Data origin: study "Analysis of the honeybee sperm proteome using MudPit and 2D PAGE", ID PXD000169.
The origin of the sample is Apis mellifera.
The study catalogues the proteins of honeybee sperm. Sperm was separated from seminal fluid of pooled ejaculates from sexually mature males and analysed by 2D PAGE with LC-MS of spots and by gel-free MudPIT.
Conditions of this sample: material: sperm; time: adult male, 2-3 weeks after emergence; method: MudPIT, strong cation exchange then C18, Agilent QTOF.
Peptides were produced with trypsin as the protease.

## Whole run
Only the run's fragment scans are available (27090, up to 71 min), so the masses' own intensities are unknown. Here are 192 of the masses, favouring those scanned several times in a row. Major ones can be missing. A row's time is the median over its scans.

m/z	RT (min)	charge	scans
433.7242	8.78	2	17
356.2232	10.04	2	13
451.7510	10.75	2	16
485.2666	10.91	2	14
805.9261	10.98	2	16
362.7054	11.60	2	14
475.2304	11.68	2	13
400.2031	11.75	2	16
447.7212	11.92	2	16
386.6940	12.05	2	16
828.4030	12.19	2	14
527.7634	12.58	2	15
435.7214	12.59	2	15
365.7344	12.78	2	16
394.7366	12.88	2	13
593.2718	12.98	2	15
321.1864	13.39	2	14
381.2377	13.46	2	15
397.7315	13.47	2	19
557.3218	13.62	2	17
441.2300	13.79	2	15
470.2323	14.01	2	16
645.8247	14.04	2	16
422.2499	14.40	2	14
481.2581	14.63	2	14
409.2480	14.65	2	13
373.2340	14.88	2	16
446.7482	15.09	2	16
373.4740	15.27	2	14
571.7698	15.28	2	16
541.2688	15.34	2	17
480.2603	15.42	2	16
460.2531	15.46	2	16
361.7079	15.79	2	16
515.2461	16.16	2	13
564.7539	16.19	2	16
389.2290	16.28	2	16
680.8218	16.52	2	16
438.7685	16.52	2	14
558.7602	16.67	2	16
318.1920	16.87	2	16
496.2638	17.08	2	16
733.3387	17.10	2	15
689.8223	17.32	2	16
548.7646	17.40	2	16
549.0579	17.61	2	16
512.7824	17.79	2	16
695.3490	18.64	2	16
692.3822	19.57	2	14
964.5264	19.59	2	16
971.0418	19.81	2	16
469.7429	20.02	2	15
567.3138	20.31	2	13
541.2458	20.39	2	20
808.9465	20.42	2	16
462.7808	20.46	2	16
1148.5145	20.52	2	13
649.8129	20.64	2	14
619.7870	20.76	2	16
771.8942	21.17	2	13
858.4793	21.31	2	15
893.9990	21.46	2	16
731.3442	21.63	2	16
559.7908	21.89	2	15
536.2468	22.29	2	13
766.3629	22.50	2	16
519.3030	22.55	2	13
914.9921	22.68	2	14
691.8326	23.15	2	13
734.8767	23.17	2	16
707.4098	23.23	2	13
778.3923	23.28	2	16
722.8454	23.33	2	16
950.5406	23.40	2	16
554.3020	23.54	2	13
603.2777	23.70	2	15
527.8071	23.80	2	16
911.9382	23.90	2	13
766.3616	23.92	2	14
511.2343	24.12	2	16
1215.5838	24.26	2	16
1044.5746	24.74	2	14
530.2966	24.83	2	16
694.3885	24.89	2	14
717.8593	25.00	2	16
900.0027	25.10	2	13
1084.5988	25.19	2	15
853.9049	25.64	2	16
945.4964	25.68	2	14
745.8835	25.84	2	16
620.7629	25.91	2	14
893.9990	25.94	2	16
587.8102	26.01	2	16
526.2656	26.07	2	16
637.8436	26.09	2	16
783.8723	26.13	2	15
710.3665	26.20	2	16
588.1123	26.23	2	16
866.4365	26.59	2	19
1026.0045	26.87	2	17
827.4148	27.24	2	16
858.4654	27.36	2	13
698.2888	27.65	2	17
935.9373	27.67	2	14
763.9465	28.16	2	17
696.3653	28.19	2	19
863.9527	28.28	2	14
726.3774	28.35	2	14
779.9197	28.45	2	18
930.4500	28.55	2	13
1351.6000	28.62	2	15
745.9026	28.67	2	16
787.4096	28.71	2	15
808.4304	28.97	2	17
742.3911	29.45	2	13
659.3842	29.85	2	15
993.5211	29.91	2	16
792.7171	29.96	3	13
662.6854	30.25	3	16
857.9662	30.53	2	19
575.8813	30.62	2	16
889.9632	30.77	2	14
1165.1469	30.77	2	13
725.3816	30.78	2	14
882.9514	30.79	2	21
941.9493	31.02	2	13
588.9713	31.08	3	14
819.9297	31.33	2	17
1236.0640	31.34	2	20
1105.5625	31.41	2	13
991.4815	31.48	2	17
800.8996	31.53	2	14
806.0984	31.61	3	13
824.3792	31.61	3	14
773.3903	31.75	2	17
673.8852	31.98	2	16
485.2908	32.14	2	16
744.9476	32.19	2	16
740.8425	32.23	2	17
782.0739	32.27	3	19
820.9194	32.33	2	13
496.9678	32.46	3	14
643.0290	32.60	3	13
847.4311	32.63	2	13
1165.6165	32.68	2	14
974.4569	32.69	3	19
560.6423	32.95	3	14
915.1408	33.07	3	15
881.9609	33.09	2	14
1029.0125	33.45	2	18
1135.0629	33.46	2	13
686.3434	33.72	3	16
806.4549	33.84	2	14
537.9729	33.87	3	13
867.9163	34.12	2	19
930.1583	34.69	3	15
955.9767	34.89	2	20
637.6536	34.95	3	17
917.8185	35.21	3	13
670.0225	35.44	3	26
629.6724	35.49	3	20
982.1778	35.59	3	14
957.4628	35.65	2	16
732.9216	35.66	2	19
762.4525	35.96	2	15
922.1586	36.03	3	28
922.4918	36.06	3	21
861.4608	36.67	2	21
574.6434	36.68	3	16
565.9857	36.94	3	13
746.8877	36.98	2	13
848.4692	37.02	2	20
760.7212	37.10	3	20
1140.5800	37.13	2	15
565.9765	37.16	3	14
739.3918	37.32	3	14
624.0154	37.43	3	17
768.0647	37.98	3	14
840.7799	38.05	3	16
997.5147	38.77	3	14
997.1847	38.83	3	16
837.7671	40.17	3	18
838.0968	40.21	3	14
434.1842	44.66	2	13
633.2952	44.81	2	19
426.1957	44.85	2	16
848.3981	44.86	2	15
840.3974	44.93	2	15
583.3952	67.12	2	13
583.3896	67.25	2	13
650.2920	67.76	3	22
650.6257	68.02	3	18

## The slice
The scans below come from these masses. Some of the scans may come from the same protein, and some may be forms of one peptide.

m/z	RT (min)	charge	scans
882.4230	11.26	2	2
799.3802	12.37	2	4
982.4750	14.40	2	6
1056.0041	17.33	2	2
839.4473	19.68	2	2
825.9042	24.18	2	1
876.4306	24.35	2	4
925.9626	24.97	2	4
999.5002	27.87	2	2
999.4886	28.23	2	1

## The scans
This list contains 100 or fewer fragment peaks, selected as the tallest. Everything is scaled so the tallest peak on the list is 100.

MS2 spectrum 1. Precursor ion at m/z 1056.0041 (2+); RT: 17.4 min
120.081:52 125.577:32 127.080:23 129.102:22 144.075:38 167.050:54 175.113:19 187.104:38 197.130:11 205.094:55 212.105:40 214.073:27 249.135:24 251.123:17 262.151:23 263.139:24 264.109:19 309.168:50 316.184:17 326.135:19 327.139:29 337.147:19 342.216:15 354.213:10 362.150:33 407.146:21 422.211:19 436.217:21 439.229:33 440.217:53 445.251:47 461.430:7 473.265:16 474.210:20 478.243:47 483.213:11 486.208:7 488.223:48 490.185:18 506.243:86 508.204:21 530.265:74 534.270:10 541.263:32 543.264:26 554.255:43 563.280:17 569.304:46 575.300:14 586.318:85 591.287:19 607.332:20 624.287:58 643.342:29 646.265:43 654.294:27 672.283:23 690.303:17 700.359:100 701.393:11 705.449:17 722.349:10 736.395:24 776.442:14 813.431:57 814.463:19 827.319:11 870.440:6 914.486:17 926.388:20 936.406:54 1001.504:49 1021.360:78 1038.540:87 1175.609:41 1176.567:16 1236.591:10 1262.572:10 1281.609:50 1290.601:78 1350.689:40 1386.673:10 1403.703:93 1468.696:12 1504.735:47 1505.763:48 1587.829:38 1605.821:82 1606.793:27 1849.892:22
Candidates:
#1 FGSDVTTIDSSSTIGGPNIDK [secure, 99%]
Source protein: Dihydrolipoyl dehydrogenase (LOC102655391, A0A7M7MTH1)
Ion assignments:
mz,ion
120.08,imm F
129.10,y1-H2O
205.09,b2
212.11,internal GGP
316.18,internal TTI
407.15,b4
440.22,internal PNID
488.22,b5-H2O
506.24,b5
569.30,y5-NH3
586.32,y5
643.34,y6
690.30,b7-H2O
700.36,y7
813.43,y8
914.49,y9
936.41,b9
1001.50,y10
1175.61,y12
1290.60,y13
1386.67,y14-NH3
1403.70,y14
1468.70,b15
1504.74,y15
1505.76,y15 iso1
1587.83,y16-H2O
1605.82,y16
1849.89,b19

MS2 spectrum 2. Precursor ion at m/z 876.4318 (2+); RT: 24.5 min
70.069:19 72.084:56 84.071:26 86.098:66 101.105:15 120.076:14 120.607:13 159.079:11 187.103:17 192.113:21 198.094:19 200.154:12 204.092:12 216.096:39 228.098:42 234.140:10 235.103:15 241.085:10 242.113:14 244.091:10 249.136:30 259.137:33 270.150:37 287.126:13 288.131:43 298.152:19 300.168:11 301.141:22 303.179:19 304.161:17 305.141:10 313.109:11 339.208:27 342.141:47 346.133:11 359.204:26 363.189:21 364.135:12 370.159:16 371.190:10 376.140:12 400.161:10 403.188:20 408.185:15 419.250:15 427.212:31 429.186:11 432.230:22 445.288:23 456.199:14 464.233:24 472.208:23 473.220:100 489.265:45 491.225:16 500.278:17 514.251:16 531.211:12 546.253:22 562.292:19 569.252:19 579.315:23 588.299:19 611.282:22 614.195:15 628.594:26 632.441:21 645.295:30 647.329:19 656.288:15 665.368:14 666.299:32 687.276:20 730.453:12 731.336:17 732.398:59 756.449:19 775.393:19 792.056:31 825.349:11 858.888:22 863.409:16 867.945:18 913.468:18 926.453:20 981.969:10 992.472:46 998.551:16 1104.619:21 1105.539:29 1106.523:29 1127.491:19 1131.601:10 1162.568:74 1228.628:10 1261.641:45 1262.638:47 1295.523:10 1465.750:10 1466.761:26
Candidates:
#1 TGGAGFVGLEMGSVWQR [secure, 99%]
Source protein: Dihydrolipoyl dehydrogenase (LOC102655391, A0A7M7MTH1)
Ion assignments:
mz,ion
72.08,imm V
86.10,imm L/I
159.08,b2
198.09,b3-H2O
216.10,b3
259.14,a4
287.13,b4
303.18,y2
304.16,internal GFV
473.22,b6-H2O
489.27,y3
491.23,b6
647.33,b8
732.40,y6
863.41,y7
867.95,parent-NH3 2+
992.47,y8
1105.54,y9
1162.57,y10
1261.64,y11
1262.64,y11 iso1
1465.75,y13

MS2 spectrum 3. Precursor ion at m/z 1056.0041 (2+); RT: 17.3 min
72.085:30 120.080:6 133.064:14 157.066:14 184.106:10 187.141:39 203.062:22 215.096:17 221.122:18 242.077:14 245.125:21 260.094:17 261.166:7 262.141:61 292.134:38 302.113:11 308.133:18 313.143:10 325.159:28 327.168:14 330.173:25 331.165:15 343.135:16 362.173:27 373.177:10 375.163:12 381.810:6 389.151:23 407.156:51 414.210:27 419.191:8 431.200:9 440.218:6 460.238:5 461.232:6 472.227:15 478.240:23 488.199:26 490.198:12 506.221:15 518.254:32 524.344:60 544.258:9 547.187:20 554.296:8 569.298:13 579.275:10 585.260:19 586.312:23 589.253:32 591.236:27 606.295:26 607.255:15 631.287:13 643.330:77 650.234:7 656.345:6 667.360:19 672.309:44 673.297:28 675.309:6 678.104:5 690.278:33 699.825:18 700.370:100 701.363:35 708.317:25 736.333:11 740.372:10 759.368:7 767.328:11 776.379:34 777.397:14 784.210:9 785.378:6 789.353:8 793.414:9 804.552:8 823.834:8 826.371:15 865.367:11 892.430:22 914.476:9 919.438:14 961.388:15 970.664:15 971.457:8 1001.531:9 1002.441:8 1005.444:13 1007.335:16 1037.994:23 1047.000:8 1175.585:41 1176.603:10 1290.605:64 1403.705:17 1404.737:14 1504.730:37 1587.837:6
Same precursor as scan 1 and at about the same time. The peaks in common include that scan's y5, y6, y7, y9, y12, y13, y14 and y15.
Candidates:
#1 FGSDVTTIDSSSTIGGPNIDK [secure, 99%]
Source protein: Dihydrolipoyl dehydrogenase (LOC102655391, A0A7M7MTH1)
Ion assignments:
mz,ion
120.08,imm F
262.14,y2
292.13,b3
389.15,b4-H2O
407.16,b4
440.22,internal PNID
472.23,y4-NH3
488.20,b5-H2O
506.22,b5
569.30,y5-NH3
579.28,y12-H2O 2+
586.31,y5
589.25,b6-H2O
607.26,b6
643.33,y6
700.37,y7
701.36,y7 iso1
708.32,b7
914.48,y9
1001.53,y10
1005.44,b10-H2O
1047.00,parent-H2O 2+
1175.59,y12
1176.60,y12 iso1
1290.61,y13
1403.71,y14
1504.73,y15
1587.84,y16-H2O

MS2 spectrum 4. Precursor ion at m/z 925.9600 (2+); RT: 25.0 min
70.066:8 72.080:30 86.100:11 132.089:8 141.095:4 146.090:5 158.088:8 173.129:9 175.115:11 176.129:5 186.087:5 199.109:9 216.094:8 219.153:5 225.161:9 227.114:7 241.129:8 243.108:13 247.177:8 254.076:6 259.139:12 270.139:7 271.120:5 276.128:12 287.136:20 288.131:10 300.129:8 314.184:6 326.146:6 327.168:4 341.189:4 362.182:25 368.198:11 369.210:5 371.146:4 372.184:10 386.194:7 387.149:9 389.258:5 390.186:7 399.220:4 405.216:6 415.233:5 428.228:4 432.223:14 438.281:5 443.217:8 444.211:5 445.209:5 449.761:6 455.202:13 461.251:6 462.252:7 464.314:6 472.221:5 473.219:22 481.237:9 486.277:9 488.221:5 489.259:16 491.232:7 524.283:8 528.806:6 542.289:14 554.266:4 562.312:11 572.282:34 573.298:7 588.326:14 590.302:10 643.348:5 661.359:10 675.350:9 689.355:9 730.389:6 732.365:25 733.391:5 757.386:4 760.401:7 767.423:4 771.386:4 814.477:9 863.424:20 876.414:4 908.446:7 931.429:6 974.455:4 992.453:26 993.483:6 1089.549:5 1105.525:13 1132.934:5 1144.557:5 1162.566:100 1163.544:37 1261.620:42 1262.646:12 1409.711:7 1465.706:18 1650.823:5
Against scan 2, the neutral mass is about 99.06 Da heavier. Recurring here: scan 2's y3, y7, y8, y9, y10 and y11.
Candidates:
#1 VTGGAGFVGLEMGSVWQR [secure, 99%]
Source protein: Dihydrolipoyl dehydrogenase (LOC102655391, A0A7M7MTH1)
Ion assignments:
mz,ion
72.08,imm V
158.09,y1-NH3
173.13,a2
175.12,y1
186.09,internal GGA
216.09,internal TGG
243.11,internal GGAG
276.13,internal AGF
287.14,internal TGGA
368.20,b5-H2O
386.19,b5
399.22,internal VGLE
443.22,b6
472.22,y3-NH3
489.26,y3
572.28,b7-H2O
588.33,y4
590.30,b7
661.36,a8
675.35,y5
689.36,b8
732.37,y6
733.39,y13 2+
760.40,y14-NH3 2+
863.42,y7
876.41,y17 2+
974.46,y8-H2O
992.45,y8
1105.53,y9
1144.56,y10-H2O
1162.57,y10
1261.62,y11
1465.71,y13
1650.82,y16

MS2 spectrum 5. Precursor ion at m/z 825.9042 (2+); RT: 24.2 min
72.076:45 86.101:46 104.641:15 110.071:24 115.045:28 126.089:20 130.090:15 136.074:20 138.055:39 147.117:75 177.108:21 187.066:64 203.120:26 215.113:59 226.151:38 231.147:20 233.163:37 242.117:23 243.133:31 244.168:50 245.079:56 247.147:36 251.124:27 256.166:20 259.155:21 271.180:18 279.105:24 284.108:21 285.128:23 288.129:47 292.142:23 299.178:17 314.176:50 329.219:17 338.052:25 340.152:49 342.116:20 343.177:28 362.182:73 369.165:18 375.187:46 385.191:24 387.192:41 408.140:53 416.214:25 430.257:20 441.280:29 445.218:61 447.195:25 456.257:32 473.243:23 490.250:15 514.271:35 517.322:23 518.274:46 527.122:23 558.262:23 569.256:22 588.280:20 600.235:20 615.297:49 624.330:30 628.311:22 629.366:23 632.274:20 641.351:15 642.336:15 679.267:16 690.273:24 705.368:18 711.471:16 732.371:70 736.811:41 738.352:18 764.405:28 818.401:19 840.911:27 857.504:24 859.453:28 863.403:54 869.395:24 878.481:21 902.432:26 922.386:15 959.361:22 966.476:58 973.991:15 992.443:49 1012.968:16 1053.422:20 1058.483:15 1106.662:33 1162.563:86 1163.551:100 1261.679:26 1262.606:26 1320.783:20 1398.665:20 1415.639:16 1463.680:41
Against scan 4, the neutral mass is about 200.11 Da lighter. Shared peaks include scan 4's y6, y7 and y8.
Candidates:
#1 GGAGFVGLEMGSVWQR [probable, 90%]
Source protein: Dihydrolipoyl dehydrogenase (LOC102655391, A0A7M7MTH1)
Ion assignments:
mz,ion
115.05,b2
641.35,b8-H2O
732.37,y6
863.40,y7
992.44,y8
1162.56,b13
1163.55,b13 iso1
1261.68,y11

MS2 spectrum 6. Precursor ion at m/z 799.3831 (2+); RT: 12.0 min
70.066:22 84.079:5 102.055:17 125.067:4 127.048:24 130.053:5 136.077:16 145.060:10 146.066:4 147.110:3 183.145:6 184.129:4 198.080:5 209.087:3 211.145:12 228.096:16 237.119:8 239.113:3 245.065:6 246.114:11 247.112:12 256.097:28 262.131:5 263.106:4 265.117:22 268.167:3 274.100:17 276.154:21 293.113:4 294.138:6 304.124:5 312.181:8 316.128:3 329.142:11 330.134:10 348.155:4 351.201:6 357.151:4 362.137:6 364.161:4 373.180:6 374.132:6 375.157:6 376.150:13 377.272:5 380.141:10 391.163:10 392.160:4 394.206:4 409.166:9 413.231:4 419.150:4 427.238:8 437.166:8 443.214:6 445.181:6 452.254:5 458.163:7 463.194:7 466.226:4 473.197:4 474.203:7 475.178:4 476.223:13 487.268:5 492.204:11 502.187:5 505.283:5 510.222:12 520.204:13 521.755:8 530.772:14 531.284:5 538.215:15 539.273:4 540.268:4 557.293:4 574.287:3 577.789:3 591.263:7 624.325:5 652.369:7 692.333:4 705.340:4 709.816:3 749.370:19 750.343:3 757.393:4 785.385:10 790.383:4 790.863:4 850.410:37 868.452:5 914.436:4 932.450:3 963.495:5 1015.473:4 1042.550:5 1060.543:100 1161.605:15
Candidates:
#1 GSEYTPLTGTSIDEK [secure, 99%]
Source protein: Dihydrolipoyl dehydrogenase (LOC102655391, A0A7M7MTH1)
Ion assignments:
mz,ion
70.07,imm P
84.08,imm K-NH3
102.06,imm E
127.05,b2-H2O
136.08,imm Y
145.06,b2
147.11,y1
183.15,internal PL-CO
211.15,internal PL
237.12,internal YT-CO
246.11,a3
256.10,b3-H2O
265.12,internal YT
274.10,b3
276.15,y2
293.11,internal EY
362.14,internal SEY-H2O
373.18,y3-H2O
380.14,internal SEY
409.17,a4
413.23,internal TPLT
419.15,b4-H2O
437.17,b4
510.22,a5
520.20,b5-H2O
530.77,y10 2+
538.22,b5
557.29,internal PLTGTS
692.33,y6
749.37,y7
790.38,parent-H2O 2+
790.86,parent-NH3 2+
850.41,y8
963.50,y9
1042.55,y10-H2O
1060.54,y10
1161.61,y11

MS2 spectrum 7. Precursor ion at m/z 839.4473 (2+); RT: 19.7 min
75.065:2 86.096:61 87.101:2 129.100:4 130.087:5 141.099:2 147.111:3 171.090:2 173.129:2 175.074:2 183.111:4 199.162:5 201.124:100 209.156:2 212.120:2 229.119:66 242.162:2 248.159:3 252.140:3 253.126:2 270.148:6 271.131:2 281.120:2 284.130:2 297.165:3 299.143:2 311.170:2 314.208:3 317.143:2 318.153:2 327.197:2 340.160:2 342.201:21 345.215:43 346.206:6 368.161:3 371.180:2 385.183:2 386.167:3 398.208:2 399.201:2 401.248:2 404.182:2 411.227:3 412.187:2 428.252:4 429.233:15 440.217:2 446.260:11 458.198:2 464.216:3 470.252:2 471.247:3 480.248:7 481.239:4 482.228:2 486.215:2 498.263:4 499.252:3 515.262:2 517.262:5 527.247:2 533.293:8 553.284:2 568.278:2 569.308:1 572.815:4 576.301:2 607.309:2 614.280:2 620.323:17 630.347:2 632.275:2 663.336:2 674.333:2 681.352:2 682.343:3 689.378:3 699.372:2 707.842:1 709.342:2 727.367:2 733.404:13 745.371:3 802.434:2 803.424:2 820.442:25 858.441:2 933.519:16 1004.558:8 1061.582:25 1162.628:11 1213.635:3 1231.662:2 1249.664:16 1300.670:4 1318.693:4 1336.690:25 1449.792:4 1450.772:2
Candidates:
#1 DIISSTGALSLSSTPTK [secure, 99%]
Source protein: Dihydrolipoyl dehydrogenase (LOC102655391, A0A7M7MTH1)
Ion assignments:
mz,ion
86.10,imm L/I
87.10,imm L/I iso1
129.10,y1-H2O
130.09,y1-NH3
147.11,y1
175.07,internal SS
201.12,a2
229.12,b2
248.16,y2
314.21,a3
317.14,internal STGA
327.20,y3-H2O
342.20,b3
345.22,y3
411.23,b4-H2O
428.25,y4-H2O
429.23,b4
446.26,y4
533.29,y5
572.82,y12-H2O 2+
620.32,y6
674.33,b7
727.37,b8-H2O
733.40,y7
745.37,b8
802.43,y8-H2O
803.42,y8-NH3
820.44,y8
858.44,b9
933.52,y9
1004.56,y10
1061.58,y11
1162.63,y12
1231.66,y13-H2O
1249.66,y13
1318.69,y14-H2O
1336.69,y14
1449.79,y15
1450.77,y15 iso1

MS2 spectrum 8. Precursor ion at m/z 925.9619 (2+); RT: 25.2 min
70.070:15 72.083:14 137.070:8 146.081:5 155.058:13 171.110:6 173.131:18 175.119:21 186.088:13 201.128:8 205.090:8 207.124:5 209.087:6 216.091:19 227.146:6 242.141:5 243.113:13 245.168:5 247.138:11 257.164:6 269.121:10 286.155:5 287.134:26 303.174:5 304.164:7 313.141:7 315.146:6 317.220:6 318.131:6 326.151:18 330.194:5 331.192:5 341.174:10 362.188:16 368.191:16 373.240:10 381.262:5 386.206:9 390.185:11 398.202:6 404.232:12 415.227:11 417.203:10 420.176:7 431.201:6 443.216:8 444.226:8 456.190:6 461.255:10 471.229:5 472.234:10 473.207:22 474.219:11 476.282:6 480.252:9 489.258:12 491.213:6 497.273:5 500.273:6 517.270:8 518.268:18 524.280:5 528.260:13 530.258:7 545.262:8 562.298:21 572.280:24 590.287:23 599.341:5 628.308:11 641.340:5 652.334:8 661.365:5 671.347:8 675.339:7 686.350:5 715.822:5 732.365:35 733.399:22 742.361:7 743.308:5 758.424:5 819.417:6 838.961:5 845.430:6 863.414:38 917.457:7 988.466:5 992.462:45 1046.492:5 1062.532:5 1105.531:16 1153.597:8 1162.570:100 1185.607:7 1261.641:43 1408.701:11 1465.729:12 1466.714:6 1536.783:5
Same precursor as scan 4 and at about the same time. The peaks in common include scan 4's y5, y6, y7, y8, y9, y10, y11 and y13.
Candidates:
#1 VTGGAGFVGLEMGSVWQR [secure, 99%]
Source protein: Dihydrolipoyl dehydrogenase (LOC102655391, A0A7M7MTH1)
Ion assignments:
mz,ion
72.08,imm V
171.11,internal GL
173.13,a2
175.12,y1
186.09,internal GGA
201.13,b2
243.11,internal GGAG
286.16,y2-NH3
287.13,internal TGGA
303.17,y2
304.16,internal GFV
315.15,internal WQ
368.19,b5-H2O
386.21,b5
415.23,a6
431.20,internal GLEM
443.22,b6
472.23,y3-NH3
489.26,y3
562.30,a7
572.28,b7-H2O
590.29,b7
671.35,b8-H2O
675.34,y5
732.37,y6
845.43,y7-H2O
863.41,y7
917.46,parent-NH3 2+
992.46,y8
1105.53,y9
1162.57,y10
1261.64,y11
1408.70,y12
1465.73,y13
1466.71,y13 iso1
1536.78,y14

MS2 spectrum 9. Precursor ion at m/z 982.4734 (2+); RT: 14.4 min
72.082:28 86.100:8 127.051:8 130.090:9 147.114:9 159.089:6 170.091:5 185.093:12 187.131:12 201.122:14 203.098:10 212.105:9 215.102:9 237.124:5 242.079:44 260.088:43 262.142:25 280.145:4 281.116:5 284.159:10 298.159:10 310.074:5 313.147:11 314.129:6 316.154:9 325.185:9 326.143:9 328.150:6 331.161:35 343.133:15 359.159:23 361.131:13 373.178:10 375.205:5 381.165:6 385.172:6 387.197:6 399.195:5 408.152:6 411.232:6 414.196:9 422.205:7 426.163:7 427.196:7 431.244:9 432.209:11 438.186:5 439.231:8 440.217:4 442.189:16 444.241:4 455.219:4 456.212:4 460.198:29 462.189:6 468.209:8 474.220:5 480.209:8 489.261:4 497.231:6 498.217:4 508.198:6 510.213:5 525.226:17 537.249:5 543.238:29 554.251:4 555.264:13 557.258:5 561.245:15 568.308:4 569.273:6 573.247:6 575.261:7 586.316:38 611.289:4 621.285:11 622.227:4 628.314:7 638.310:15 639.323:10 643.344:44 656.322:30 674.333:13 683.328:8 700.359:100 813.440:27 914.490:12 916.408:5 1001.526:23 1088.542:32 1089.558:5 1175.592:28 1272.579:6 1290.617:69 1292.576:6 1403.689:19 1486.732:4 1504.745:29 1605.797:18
Against scan 1, the neutral mass is about 147.06 Da lighter. The peaks in common include that scan's y8, y9, y10, y12, y13, y14, y15 and y16. Moved by the same mass: scan 1's b4 to 260.09 (b3 here).
Candidates:
#1 GSDVTTIDSSSTIGGPNIDK [secure, 99%]
Source protein: Dihydrolipoyl dehydrogenase (LOC102655391, A0A7M7MTH1)
Ion assignments:
mz,ion
72.08,imm V
127.05,b2-H2O
130.09,y1-NH3
147.11,y1
185.09,internal TT-H2O
201.12,internal VT
203.10,internal TT
212.11,internal PN
215.10,internal DV
242.08,b3-H2O
260.09,b3
262.14,y2
316.15,internal DVT
325.19,internal PNI
326.14,internal GGPN
331.16,a4
359.16,b4
432.21,a5
440.22,internal PNID
442.19,b5-H2O
460.20,b5
489.26,y4
543.24,b6-H2O
561.25,b6
568.31,y5-H2O
586.32,y5
643.34,y6
656.32,b7-H2O
674.33,b7
683.33,y7-NH3
700.36,y7
813.44,y8
914.49,y9
1001.53,y10
1088.54,y11
1089.56,y11 iso1
1175.59,y12
1272.58,y13-H2O
1290.62,y13
1403.69,y14
1486.73,y15-H2O
1504.75,y15
1605.80,y16

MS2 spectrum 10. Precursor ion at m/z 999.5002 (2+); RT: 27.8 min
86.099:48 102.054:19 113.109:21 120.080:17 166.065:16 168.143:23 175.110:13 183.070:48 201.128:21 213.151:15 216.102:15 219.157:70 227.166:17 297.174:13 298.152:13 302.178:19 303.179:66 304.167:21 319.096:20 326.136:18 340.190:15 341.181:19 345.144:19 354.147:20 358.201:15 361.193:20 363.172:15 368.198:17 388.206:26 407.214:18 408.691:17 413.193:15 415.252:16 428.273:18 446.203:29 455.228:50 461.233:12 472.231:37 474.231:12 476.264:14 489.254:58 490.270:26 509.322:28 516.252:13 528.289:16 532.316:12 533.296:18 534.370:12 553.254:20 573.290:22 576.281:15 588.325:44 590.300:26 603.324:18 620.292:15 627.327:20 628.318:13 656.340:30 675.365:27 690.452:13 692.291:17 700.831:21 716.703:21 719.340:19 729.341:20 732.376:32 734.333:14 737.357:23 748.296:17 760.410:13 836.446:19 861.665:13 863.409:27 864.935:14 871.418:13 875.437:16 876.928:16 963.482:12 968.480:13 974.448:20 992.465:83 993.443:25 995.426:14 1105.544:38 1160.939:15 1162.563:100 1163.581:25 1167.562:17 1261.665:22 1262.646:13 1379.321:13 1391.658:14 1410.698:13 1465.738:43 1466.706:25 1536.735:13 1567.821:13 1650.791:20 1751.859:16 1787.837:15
Against scan 8, the neutral mass is about 147.08 Da heavier. Shared peaks include scan 8's y3, y6, y7, y8, y9, y10, y11 and y13. Shifted by that mass: that scan's b6 to 590.30 (b7 here), b7 to 737.36 (b8 here).
Candidates:
#1 FVTGGAGFVGLEMGSVWQR [secure, 99%]
Source protein: Dihydrolipoyl dehydrogenase (LOC102655391, A0A7M7MTH1)
Ion assignments:
mz,ion
86.10,imm L/I
102.05,imm E
120.08,imm F
216.10,internal TGG
219.16,a2
303.18,y2
304.17,internal GFV
361.19,internal GFVG
472.23,y3-NH3
489.25,y3
573.29,y10-NH3 2+
588.33,y4
590.30,b7
675.37,y5
719.34,b8-H2O
732.38,y6
737.36,b8
836.45,b9
863.41,y7
875.44,b10-H2O
974.45,y8-H2O
992.47,y8
1105.54,y9
1162.56,y10
1163.58,y10 iso1
1261.67,y11
1391.66,y12-NH3
1410.70,b15
1465.74,y13
1536.74,y14
1650.79,y16
1751.86,y17

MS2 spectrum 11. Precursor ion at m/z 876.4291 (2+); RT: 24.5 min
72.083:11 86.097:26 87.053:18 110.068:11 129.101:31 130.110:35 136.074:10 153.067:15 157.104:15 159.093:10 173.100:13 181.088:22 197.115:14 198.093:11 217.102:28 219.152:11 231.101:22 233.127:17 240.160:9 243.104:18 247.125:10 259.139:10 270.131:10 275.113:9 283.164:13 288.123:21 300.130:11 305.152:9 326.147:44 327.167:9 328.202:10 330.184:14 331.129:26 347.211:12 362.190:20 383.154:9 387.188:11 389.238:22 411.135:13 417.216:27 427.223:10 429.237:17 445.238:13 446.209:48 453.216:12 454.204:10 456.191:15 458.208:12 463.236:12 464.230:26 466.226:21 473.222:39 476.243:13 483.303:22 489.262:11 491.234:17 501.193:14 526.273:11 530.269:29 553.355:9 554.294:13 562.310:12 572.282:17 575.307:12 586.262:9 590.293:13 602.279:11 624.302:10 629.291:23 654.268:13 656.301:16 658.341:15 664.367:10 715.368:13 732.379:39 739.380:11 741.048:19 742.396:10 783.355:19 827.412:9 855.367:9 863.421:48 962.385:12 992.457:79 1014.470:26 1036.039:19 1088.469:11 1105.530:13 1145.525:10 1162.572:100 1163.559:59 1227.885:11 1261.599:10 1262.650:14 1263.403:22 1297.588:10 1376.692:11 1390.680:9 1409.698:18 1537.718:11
The same precursor as scan 2 and at about the same time. Shared peaks include scan 2's b6, y3, y7, y8, y9 and y10.
Candidates:
#1 TGGAGFVGLEMGSVWQR [probable, 90%]
Source protein: Dihydrolipoyl dehydrogenase (LOC102655391, A0A7M7MTH1)
Ion assignments:
mz,ion
72.08,imm V
86.10,imm L/I
159.09,imm W
198.09,b3-H2O
326.15,b5-H2O
463.24,a6
473.22,b6-H2O
489.26,y3
491.23,b6
572.28,b7-H2O
590.29,b7
629.29,b8-H2O
658.34,y5-NH3
715.37,y6-NH3
732.38,y6
742.40,b9-H2O
863.42,y7
992.46,y8
1105.53,y9
1145.53,y10-NH3
1162.57,y10
1163.56,y10 iso1
1261.60,y11
1390.68,y12-H2O

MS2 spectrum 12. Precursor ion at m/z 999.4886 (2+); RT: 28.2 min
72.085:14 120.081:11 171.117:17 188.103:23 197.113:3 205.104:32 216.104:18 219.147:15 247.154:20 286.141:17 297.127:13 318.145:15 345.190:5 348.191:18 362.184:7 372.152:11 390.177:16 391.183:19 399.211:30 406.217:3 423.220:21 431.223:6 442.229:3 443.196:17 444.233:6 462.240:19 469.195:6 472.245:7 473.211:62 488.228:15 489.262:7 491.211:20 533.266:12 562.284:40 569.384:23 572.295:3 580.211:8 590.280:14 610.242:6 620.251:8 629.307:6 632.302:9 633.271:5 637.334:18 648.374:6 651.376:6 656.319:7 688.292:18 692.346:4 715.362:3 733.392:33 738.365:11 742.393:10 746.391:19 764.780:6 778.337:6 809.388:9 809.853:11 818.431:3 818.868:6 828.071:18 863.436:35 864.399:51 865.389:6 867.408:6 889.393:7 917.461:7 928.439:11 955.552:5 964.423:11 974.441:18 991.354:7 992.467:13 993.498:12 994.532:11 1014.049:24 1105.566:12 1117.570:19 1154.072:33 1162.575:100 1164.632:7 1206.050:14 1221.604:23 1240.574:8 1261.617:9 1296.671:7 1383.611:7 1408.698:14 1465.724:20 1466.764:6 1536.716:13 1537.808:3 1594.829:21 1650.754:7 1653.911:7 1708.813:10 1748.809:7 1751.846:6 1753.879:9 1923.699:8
The same precursor as scan 10 and at about the same time. Shared peaks include scan 10's y3, y8, y9, y10, y13, y14 and y17.
Candidates:
#1 FVTGGAGFVGLEMGSVWQR [probable, 90%]
Source protein: Dihydrolipoyl dehydrogenase (LOC102655391, A0A7M7MTH1)
Ion assignments:
mz,ion
120.08,imm F
219.15,a2
286.14,y2-NH3
348.19,b3
444.23,b5-H2O
462.24,b5
472.25,y3-NH3
489.26,y3
533.27,b6
572.30,b7-H2O
590.28,b7
715.36,y6-NH3
733.39,y13 2+
818.43,b9-H2O
863.44,y7
867.41,y17-H2O 2+
917.46,y18-NH3 2+
974.44,y8-H2O
992.47,y8
1105.57,y9
1117.57,b12-H2O
1162.58,y10
1261.62,y11
1408.70,y12
1465.72,y13
1536.72,y14
1650.75,y16
1751.85,y17

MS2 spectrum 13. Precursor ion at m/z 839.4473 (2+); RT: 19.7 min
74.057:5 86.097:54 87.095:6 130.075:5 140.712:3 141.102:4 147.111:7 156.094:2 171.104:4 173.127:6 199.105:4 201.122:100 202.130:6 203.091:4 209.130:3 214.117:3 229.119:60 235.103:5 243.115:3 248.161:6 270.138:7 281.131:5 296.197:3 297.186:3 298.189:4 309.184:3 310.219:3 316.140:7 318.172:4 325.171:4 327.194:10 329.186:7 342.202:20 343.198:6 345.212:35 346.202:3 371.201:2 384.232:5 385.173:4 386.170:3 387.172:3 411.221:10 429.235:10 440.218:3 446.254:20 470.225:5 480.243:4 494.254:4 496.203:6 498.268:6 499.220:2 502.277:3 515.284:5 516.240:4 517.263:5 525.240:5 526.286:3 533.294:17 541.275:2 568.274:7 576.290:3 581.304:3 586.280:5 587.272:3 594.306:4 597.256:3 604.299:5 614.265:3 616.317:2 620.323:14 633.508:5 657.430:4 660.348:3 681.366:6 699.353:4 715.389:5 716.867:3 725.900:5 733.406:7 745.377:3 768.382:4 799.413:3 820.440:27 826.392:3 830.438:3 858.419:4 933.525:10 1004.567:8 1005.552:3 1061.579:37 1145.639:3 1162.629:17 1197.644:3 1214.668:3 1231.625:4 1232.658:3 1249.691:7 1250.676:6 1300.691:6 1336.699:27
The same precursor as scan 7 and at about the same time. Shared peaks include that scan's y6, y7, y8, y9, y10, y11, y12 and y14.
Candidates:
#1 DIISSTGALSLSSTPTK [secure, 99%]
Source protein: Dihydrolipoyl dehydrogenase (LOC102655391, A0A7M7MTH1)
Ion assignments:
mz,ion
86.10,imm L/I
147.11,y1
199.11,internal TP
201.12,a2
229.12,b2
248.16,y2
329.19,internal GALS
342.20,b3
343.20,internal TGAL
345.21,y3
411.22,b4-H2O
429.24,b4
446.25,y4
515.28,y5-H2O
533.29,y5
620.32,y6
660.35,y14-NH3 2+
715.39,y7-H2O
716.87,y15-NH3 2+
733.41,y7
745.38,b8
820.44,y8
830.44,parent-H2O 2+
933.53,y9
1004.57,y10
1061.58,y11
1162.63,y12
1232.66,b13
1336.70,y14

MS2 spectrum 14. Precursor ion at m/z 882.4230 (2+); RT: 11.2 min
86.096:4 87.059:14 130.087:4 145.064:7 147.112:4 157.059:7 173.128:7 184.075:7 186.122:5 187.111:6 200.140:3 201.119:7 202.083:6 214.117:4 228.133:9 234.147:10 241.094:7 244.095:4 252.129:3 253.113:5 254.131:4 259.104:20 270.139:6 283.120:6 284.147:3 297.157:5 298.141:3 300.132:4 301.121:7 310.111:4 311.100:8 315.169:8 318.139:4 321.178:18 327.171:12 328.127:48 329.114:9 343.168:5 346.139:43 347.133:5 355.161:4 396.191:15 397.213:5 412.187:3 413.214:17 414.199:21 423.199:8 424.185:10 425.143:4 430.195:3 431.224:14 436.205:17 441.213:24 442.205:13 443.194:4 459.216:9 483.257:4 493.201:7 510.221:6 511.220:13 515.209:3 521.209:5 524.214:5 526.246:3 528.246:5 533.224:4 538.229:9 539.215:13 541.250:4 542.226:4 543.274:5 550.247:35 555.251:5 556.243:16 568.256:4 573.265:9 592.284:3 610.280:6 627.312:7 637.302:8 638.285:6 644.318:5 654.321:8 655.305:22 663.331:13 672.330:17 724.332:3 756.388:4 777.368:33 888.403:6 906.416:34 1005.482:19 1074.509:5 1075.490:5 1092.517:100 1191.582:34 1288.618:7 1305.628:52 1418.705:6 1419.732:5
Candidates:
#1 SGNSINVSVENINDSSK [secure, 99%]
Source protein: Dihydrolipoyl dehydrogenase (LOC102655391, A0A7M7MTH1)
Ion assignments:
mz,ion
86.10,imm L/I
130.09,y1-NH3
145.06,b2
147.11,y1
184.08,internal NS-H2O
186.12,internal NV-CO
187.11,internal VS
200.14,internal IN-CO
202.08,internal NS
214.12,internal NV
228.13,internal IN
234.15,y2
241.09,b3-H2O
244.10,internal EN
259.10,b3
297.16,internal NSI-H2O
315.17,internal NSI
318.14,a4
321.18,y3
328.13,b4-H2O
329.11,b4-NH3
346.14,b4
430.20,internal SVEN
431.22,a5
436.21,y4
441.21,b5-H2O
459.22,b5
533.22,y5-NH3
550.25,y5
555.25,b6-H2O
556.24,b6-NH3
573.27,b6
644.32,y12-H2O 2+
654.32,b7-H2O
655.31,b7-NH3
663.33,y6
672.33,b7
777.37,y7
888.40,y8-H2O
906.42,y8
1005.48,y9
1074.51,y10-H2O
1075.49,y10-NH3
1092.52,y10
1191.58,y11
1288.62,y12-NH3
1305.63,y12
1418.71,y13

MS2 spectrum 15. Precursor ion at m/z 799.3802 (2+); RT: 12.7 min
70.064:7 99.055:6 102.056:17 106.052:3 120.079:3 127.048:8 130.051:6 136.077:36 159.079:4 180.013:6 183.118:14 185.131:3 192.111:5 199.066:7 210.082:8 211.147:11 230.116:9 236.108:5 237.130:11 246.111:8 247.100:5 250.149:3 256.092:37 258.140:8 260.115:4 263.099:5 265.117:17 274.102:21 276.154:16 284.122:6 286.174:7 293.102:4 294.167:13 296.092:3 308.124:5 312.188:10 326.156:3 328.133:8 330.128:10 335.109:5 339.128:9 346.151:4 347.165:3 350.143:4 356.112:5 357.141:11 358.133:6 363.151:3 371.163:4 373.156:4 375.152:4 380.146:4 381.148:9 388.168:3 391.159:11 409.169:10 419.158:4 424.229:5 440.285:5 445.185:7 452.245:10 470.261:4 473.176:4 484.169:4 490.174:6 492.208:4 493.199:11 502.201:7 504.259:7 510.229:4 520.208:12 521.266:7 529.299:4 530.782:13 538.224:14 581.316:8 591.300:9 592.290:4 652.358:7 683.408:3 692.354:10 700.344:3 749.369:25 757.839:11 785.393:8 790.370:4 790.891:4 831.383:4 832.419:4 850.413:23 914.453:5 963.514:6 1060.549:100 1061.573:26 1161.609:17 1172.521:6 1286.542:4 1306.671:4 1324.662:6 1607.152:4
Same precursor as scan 6. The peaks in common include that scan's b5, y2, y7, y8, y9, y10, y10 2+ and y11.
Candidates:
#1 GSEYTPLTGTSIDEK [secure, 99%]
Source protein: Dihydrolipoyl dehydrogenase (LOC102655391, A0A7M7MTH1)
Ion assignments:
mz,ion
70.06,imm P
102.06,imm E
127.05,b2-H2O
136.08,imm Y
159.08,internal TG
211.15,internal PL
246.11,a3
256.09,b3-H2O
258.14,y2-H2O
265.12,internal YT
274.10,b3
276.15,y2
312.19,internal TPL
380.15,internal SEY
419.16,b4-H2O
470.26,internal PLTGT
504.26,y4
520.21,b5-H2O
530.78,y10 2+
538.22,b5
581.32,y11 2+
591.30,y5
692.35,y6
749.37,y7
790.37,parent-H2O 2+
790.89,parent-NH3 2+
831.38,b8-H2O
832.42,y8-H2O
850.41,y8
963.51,y9
1060.55,y10
1161.61,y11
1306.67,y12-H2O
1324.66,y12

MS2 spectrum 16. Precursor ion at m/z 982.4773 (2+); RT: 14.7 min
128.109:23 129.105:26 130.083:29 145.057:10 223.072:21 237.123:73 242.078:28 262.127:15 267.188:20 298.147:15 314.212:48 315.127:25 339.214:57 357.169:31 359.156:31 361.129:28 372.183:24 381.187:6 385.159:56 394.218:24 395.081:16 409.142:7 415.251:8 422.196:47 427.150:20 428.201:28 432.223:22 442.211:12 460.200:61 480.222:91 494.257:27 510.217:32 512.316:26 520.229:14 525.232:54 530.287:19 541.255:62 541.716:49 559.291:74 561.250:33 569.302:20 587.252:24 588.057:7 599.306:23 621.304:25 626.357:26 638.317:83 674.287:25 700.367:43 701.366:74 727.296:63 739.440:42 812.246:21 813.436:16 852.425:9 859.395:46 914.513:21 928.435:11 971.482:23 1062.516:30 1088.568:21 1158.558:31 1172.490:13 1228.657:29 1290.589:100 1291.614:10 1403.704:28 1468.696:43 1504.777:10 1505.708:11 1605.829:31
Same precursor as scan 9 and at about the same time. Recurring here: scan 9's b5, b6, y7, y8, y13, y14, y15 and y16.
Candidates:
#1 GSDVTTIDSSSTIGGPNIDK [probable, 90%]
Source protein: Dihydrolipoyl dehydrogenase (LOC102655391, A0A7M7MTH1)
Ion assignments:
mz,ion
129.11,y1-H2O
130.08,y1-NH3
145.06,b2
242.08,b3-H2O
359.16,b4
415.25,internal VTTI
460.20,b5
561.25,b6
569.30,y5-NH3
700.37,y7
813.44,y8
914.51,y9
1088.57,y11
1158.56,y12-NH3
1290.59,y13
1291.61,y13 iso1
1403.70,y14
1504.78,y15
1605.83,y16

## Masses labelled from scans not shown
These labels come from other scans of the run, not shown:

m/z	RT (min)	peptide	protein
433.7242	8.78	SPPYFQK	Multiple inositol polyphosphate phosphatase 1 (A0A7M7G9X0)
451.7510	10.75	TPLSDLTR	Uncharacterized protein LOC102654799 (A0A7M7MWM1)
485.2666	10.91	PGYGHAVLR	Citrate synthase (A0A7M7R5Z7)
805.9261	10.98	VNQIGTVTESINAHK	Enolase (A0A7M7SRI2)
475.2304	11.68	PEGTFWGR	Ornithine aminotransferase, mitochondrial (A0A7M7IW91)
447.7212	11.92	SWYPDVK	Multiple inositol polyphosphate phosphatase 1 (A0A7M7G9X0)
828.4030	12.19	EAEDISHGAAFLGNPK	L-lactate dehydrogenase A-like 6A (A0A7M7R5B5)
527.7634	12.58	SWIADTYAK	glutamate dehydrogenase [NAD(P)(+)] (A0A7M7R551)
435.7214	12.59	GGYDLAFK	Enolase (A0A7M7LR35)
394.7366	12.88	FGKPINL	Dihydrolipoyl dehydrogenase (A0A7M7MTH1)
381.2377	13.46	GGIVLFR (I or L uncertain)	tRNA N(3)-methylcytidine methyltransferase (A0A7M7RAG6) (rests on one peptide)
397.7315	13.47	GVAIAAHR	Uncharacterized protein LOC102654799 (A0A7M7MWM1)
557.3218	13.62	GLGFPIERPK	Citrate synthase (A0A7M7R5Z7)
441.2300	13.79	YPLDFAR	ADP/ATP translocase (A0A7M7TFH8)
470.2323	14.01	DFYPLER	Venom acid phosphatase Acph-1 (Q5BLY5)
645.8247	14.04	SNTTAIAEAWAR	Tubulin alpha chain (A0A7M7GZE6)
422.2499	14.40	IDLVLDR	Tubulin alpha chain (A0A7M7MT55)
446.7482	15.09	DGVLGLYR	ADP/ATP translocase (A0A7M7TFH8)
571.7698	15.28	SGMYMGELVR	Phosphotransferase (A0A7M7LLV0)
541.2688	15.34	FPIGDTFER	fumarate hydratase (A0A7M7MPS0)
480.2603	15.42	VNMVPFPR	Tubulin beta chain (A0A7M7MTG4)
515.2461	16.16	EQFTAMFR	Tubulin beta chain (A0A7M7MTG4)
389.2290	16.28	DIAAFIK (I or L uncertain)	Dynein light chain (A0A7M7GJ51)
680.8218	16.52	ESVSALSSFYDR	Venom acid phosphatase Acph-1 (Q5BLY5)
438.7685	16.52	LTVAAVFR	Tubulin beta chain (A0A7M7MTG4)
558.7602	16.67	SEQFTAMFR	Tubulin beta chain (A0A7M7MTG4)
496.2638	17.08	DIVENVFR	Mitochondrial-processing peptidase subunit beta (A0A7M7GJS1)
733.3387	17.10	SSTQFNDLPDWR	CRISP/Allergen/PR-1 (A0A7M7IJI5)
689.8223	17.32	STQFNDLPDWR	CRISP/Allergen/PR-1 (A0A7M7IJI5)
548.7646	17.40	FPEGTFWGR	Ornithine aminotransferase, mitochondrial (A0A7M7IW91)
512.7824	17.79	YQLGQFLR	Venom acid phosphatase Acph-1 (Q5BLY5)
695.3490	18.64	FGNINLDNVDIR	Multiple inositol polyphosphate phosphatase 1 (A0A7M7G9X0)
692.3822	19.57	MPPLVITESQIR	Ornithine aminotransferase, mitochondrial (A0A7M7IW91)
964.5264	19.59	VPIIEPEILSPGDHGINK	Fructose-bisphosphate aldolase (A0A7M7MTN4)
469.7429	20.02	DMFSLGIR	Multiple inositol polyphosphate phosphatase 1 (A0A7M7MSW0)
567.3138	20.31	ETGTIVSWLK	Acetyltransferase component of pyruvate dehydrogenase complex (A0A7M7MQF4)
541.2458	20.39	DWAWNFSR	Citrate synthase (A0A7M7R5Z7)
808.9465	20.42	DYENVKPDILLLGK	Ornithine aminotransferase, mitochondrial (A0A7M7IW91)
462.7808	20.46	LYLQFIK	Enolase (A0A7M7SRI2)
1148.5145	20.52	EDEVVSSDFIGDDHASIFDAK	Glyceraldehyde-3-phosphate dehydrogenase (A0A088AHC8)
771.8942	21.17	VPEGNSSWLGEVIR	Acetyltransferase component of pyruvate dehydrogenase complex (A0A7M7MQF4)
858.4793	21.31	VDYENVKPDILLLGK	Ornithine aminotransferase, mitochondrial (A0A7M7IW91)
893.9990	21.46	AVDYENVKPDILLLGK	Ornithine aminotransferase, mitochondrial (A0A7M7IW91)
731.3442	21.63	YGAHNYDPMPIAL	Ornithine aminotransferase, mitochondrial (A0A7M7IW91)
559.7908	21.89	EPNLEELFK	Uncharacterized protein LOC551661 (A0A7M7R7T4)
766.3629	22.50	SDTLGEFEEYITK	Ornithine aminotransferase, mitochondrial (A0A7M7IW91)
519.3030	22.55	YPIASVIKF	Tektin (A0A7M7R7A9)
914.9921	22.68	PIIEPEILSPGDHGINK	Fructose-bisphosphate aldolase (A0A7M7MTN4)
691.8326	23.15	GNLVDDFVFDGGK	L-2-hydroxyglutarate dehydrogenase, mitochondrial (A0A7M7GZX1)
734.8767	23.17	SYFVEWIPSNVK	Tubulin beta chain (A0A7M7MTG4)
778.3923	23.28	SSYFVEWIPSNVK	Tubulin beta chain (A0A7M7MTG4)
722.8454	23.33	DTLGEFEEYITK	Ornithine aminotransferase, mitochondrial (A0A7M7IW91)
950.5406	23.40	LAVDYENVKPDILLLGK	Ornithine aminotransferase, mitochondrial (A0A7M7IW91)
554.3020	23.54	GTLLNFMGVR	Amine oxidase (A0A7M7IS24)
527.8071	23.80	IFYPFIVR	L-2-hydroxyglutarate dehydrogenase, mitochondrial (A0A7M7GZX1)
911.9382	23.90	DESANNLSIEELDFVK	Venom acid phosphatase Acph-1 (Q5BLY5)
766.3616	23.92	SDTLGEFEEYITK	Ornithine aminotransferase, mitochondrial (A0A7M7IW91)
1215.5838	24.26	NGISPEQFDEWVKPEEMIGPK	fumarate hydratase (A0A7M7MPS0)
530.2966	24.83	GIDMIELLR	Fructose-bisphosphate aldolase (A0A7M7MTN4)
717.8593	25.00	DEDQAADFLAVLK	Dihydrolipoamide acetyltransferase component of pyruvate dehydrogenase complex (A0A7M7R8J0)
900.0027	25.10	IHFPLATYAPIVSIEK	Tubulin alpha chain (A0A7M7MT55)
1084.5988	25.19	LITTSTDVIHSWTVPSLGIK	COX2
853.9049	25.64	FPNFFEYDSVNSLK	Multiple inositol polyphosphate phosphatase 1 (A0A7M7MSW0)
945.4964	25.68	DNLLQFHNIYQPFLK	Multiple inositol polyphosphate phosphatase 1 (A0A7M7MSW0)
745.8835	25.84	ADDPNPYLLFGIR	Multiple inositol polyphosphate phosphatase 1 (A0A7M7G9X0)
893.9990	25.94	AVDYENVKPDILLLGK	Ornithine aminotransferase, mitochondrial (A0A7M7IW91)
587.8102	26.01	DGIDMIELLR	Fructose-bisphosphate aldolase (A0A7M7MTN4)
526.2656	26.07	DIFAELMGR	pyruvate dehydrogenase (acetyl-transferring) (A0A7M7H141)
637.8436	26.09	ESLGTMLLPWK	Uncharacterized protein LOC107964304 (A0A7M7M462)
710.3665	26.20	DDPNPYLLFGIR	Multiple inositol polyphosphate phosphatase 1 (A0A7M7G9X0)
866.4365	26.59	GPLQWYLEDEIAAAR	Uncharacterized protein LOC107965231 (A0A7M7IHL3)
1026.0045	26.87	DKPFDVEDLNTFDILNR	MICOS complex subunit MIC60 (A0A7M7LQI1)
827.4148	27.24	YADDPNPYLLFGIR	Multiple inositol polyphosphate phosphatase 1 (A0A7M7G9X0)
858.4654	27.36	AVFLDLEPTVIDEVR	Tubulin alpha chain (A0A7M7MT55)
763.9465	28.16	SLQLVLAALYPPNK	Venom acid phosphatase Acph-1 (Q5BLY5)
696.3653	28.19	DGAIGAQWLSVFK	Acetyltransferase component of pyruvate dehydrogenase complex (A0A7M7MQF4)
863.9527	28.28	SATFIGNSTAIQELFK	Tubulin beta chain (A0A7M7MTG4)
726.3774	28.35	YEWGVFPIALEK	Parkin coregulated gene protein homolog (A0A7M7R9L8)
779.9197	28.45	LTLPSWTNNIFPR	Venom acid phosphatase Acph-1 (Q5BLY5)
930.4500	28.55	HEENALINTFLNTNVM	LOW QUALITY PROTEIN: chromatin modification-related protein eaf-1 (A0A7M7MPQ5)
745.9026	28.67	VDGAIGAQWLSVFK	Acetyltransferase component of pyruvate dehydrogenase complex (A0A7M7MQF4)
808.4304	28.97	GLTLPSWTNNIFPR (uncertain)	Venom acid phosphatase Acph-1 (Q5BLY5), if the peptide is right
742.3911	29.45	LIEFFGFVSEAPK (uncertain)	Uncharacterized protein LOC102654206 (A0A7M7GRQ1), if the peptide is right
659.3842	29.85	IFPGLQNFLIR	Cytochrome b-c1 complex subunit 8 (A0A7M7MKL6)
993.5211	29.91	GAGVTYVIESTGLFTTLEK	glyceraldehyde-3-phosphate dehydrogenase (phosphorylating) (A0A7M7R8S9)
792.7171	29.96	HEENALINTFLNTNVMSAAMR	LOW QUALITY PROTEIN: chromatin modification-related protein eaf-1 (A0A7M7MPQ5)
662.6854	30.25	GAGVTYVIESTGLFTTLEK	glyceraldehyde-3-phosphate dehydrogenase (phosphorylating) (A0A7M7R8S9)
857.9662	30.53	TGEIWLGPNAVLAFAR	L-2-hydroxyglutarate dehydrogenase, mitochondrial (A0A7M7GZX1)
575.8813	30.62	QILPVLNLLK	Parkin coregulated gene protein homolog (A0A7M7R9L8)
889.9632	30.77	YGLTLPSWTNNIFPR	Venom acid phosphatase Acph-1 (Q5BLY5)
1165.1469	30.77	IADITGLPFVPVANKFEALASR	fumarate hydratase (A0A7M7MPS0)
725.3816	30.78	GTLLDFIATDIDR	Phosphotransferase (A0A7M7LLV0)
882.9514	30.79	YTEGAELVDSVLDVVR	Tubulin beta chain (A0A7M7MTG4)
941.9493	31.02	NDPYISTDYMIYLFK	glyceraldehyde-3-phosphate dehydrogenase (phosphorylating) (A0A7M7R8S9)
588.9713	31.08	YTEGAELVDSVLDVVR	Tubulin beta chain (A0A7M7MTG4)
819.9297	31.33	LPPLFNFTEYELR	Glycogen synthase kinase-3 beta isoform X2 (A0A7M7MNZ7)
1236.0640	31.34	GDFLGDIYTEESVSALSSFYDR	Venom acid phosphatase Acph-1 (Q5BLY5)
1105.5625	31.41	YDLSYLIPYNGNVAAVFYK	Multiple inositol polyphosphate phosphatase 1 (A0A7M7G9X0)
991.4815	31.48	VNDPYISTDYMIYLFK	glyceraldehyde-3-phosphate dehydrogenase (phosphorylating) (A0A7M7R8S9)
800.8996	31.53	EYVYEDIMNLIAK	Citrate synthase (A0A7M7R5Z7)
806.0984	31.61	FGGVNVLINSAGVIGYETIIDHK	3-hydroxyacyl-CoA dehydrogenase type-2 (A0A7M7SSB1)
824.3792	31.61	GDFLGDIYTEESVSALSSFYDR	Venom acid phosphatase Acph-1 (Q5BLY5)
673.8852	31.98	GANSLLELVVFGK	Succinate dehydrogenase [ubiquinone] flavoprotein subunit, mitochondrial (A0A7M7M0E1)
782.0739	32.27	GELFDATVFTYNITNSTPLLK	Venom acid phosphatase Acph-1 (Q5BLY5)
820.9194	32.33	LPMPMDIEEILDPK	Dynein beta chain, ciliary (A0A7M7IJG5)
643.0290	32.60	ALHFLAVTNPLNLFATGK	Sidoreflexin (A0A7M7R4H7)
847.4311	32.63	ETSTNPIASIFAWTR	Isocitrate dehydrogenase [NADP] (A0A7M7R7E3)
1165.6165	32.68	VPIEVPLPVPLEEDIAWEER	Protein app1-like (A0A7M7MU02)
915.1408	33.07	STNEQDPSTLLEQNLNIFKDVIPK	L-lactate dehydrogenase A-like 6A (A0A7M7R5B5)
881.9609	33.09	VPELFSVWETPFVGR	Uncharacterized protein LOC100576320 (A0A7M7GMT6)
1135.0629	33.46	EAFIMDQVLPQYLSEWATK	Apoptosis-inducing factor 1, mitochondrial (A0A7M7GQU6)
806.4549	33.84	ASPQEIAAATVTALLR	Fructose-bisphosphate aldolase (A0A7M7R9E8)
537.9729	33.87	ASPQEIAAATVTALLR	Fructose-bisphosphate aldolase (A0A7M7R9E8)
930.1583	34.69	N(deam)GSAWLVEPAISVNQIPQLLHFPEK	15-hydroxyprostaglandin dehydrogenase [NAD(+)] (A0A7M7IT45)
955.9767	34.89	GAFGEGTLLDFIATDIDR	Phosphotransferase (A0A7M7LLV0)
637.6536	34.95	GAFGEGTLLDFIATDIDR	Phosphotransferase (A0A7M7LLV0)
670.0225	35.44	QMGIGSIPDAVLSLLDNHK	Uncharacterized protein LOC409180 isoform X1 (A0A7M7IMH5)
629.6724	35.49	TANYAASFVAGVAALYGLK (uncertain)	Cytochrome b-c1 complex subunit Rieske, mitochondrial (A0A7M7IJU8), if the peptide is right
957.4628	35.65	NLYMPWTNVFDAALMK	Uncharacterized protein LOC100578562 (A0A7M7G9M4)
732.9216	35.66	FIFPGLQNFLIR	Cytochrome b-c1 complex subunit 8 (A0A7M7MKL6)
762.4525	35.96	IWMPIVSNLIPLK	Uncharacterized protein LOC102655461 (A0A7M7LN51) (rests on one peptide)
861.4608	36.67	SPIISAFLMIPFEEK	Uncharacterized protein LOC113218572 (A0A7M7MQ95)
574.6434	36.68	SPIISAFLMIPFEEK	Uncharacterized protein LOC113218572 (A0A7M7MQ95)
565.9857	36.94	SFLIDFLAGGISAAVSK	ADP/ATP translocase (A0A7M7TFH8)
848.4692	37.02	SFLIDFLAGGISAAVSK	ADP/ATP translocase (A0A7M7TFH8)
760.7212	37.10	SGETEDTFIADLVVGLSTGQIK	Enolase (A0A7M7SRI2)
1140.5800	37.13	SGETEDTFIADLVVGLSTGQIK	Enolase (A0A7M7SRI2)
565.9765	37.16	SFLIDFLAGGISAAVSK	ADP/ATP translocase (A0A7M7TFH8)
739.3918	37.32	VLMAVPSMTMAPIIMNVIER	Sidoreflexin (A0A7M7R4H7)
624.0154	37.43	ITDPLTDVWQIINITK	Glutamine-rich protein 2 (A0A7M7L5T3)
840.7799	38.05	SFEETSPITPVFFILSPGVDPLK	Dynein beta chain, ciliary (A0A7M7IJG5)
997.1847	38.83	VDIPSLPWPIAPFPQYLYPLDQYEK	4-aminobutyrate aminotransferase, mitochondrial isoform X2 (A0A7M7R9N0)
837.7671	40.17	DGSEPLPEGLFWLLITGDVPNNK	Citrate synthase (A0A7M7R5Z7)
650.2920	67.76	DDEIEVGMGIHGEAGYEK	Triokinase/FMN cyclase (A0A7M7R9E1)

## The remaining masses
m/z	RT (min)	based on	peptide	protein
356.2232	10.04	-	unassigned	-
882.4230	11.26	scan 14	SGNSINVSVENINDSSK	Dihydrolipoyl dehydrogenase (A0A7M7MTH1)
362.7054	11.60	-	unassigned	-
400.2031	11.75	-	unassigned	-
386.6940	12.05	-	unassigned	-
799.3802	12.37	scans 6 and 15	GSEYTPLTGTSIDEK	Dihydrolipoyl dehydrogenase (A0A7M7MTH1)
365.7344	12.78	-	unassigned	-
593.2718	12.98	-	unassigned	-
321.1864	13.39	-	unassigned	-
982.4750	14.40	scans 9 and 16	GSDVTTIDSSSTIGGPNIDK	Dihydrolipoyl dehydrogenase (A0A7M7MTH1)
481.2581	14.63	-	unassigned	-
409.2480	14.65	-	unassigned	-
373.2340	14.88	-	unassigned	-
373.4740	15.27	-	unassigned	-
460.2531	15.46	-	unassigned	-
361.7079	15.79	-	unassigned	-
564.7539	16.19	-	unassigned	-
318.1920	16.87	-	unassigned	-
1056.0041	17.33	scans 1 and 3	FGSDVTTIDSSSTIGGPNIDK	Dihydrolipoyl dehydrogenase (A0A7M7MTH1)
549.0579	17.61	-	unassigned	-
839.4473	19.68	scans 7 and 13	DIISSTGALSLSSTPTK	Dihydrolipoyl dehydrogenase (A0A7M7MTH1)
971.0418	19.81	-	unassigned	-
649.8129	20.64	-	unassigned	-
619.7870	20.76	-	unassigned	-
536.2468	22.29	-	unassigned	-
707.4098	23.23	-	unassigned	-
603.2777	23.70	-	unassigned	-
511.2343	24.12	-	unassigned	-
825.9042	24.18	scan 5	GGAGFVGLEMGSVWQR	Dihydrolipoyl dehydrogenase (A0A7M7MTH1)
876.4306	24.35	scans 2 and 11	TGGAGFVGLEMGSVWQR	Dihydrolipoyl dehydrogenase (A0A7M7MTH1)
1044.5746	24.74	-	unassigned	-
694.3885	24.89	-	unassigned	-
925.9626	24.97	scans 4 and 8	VTGGAGFVGLEMGSVWQR	Dihydrolipoyl dehydrogenase (A0A7M7MTH1)
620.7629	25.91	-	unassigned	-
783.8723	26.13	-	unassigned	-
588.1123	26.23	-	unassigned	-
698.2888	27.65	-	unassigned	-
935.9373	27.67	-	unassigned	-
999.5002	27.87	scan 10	FVTGGAGFVGLEMGSVWQR	Dihydrolipoyl dehydrogenase (A0A7M7MTH1)
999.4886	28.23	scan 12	FVTGGAGFVGLEMGSVWQR	Dihydrolipoyl dehydrogenase (A0A7M7MTH1)
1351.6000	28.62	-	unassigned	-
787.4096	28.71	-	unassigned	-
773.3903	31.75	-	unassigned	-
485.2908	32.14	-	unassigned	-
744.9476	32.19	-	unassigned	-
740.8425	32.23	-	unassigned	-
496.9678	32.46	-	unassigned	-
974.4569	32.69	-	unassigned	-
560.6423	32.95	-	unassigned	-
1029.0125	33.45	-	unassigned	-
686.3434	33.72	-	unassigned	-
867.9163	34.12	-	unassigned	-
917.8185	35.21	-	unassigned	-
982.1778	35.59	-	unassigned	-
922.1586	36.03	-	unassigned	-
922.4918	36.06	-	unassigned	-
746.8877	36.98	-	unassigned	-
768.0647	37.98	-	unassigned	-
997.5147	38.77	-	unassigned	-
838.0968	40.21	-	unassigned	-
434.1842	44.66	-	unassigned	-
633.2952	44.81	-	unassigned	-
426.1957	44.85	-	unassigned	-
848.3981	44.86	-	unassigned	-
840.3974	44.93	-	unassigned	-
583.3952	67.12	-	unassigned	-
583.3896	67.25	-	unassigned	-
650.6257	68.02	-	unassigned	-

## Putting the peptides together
- Scans 1, 2, 3, 4, 5, 6, 7, 8, 9, 10, 11, 12, 13, 14, 15 and 16: 9 peptides of Dihydrolipoyl dehydrogenase (LOC102655391, A0A7M7MTH1). These scans cover residues 182-253 and 282-298 of its 507 residues.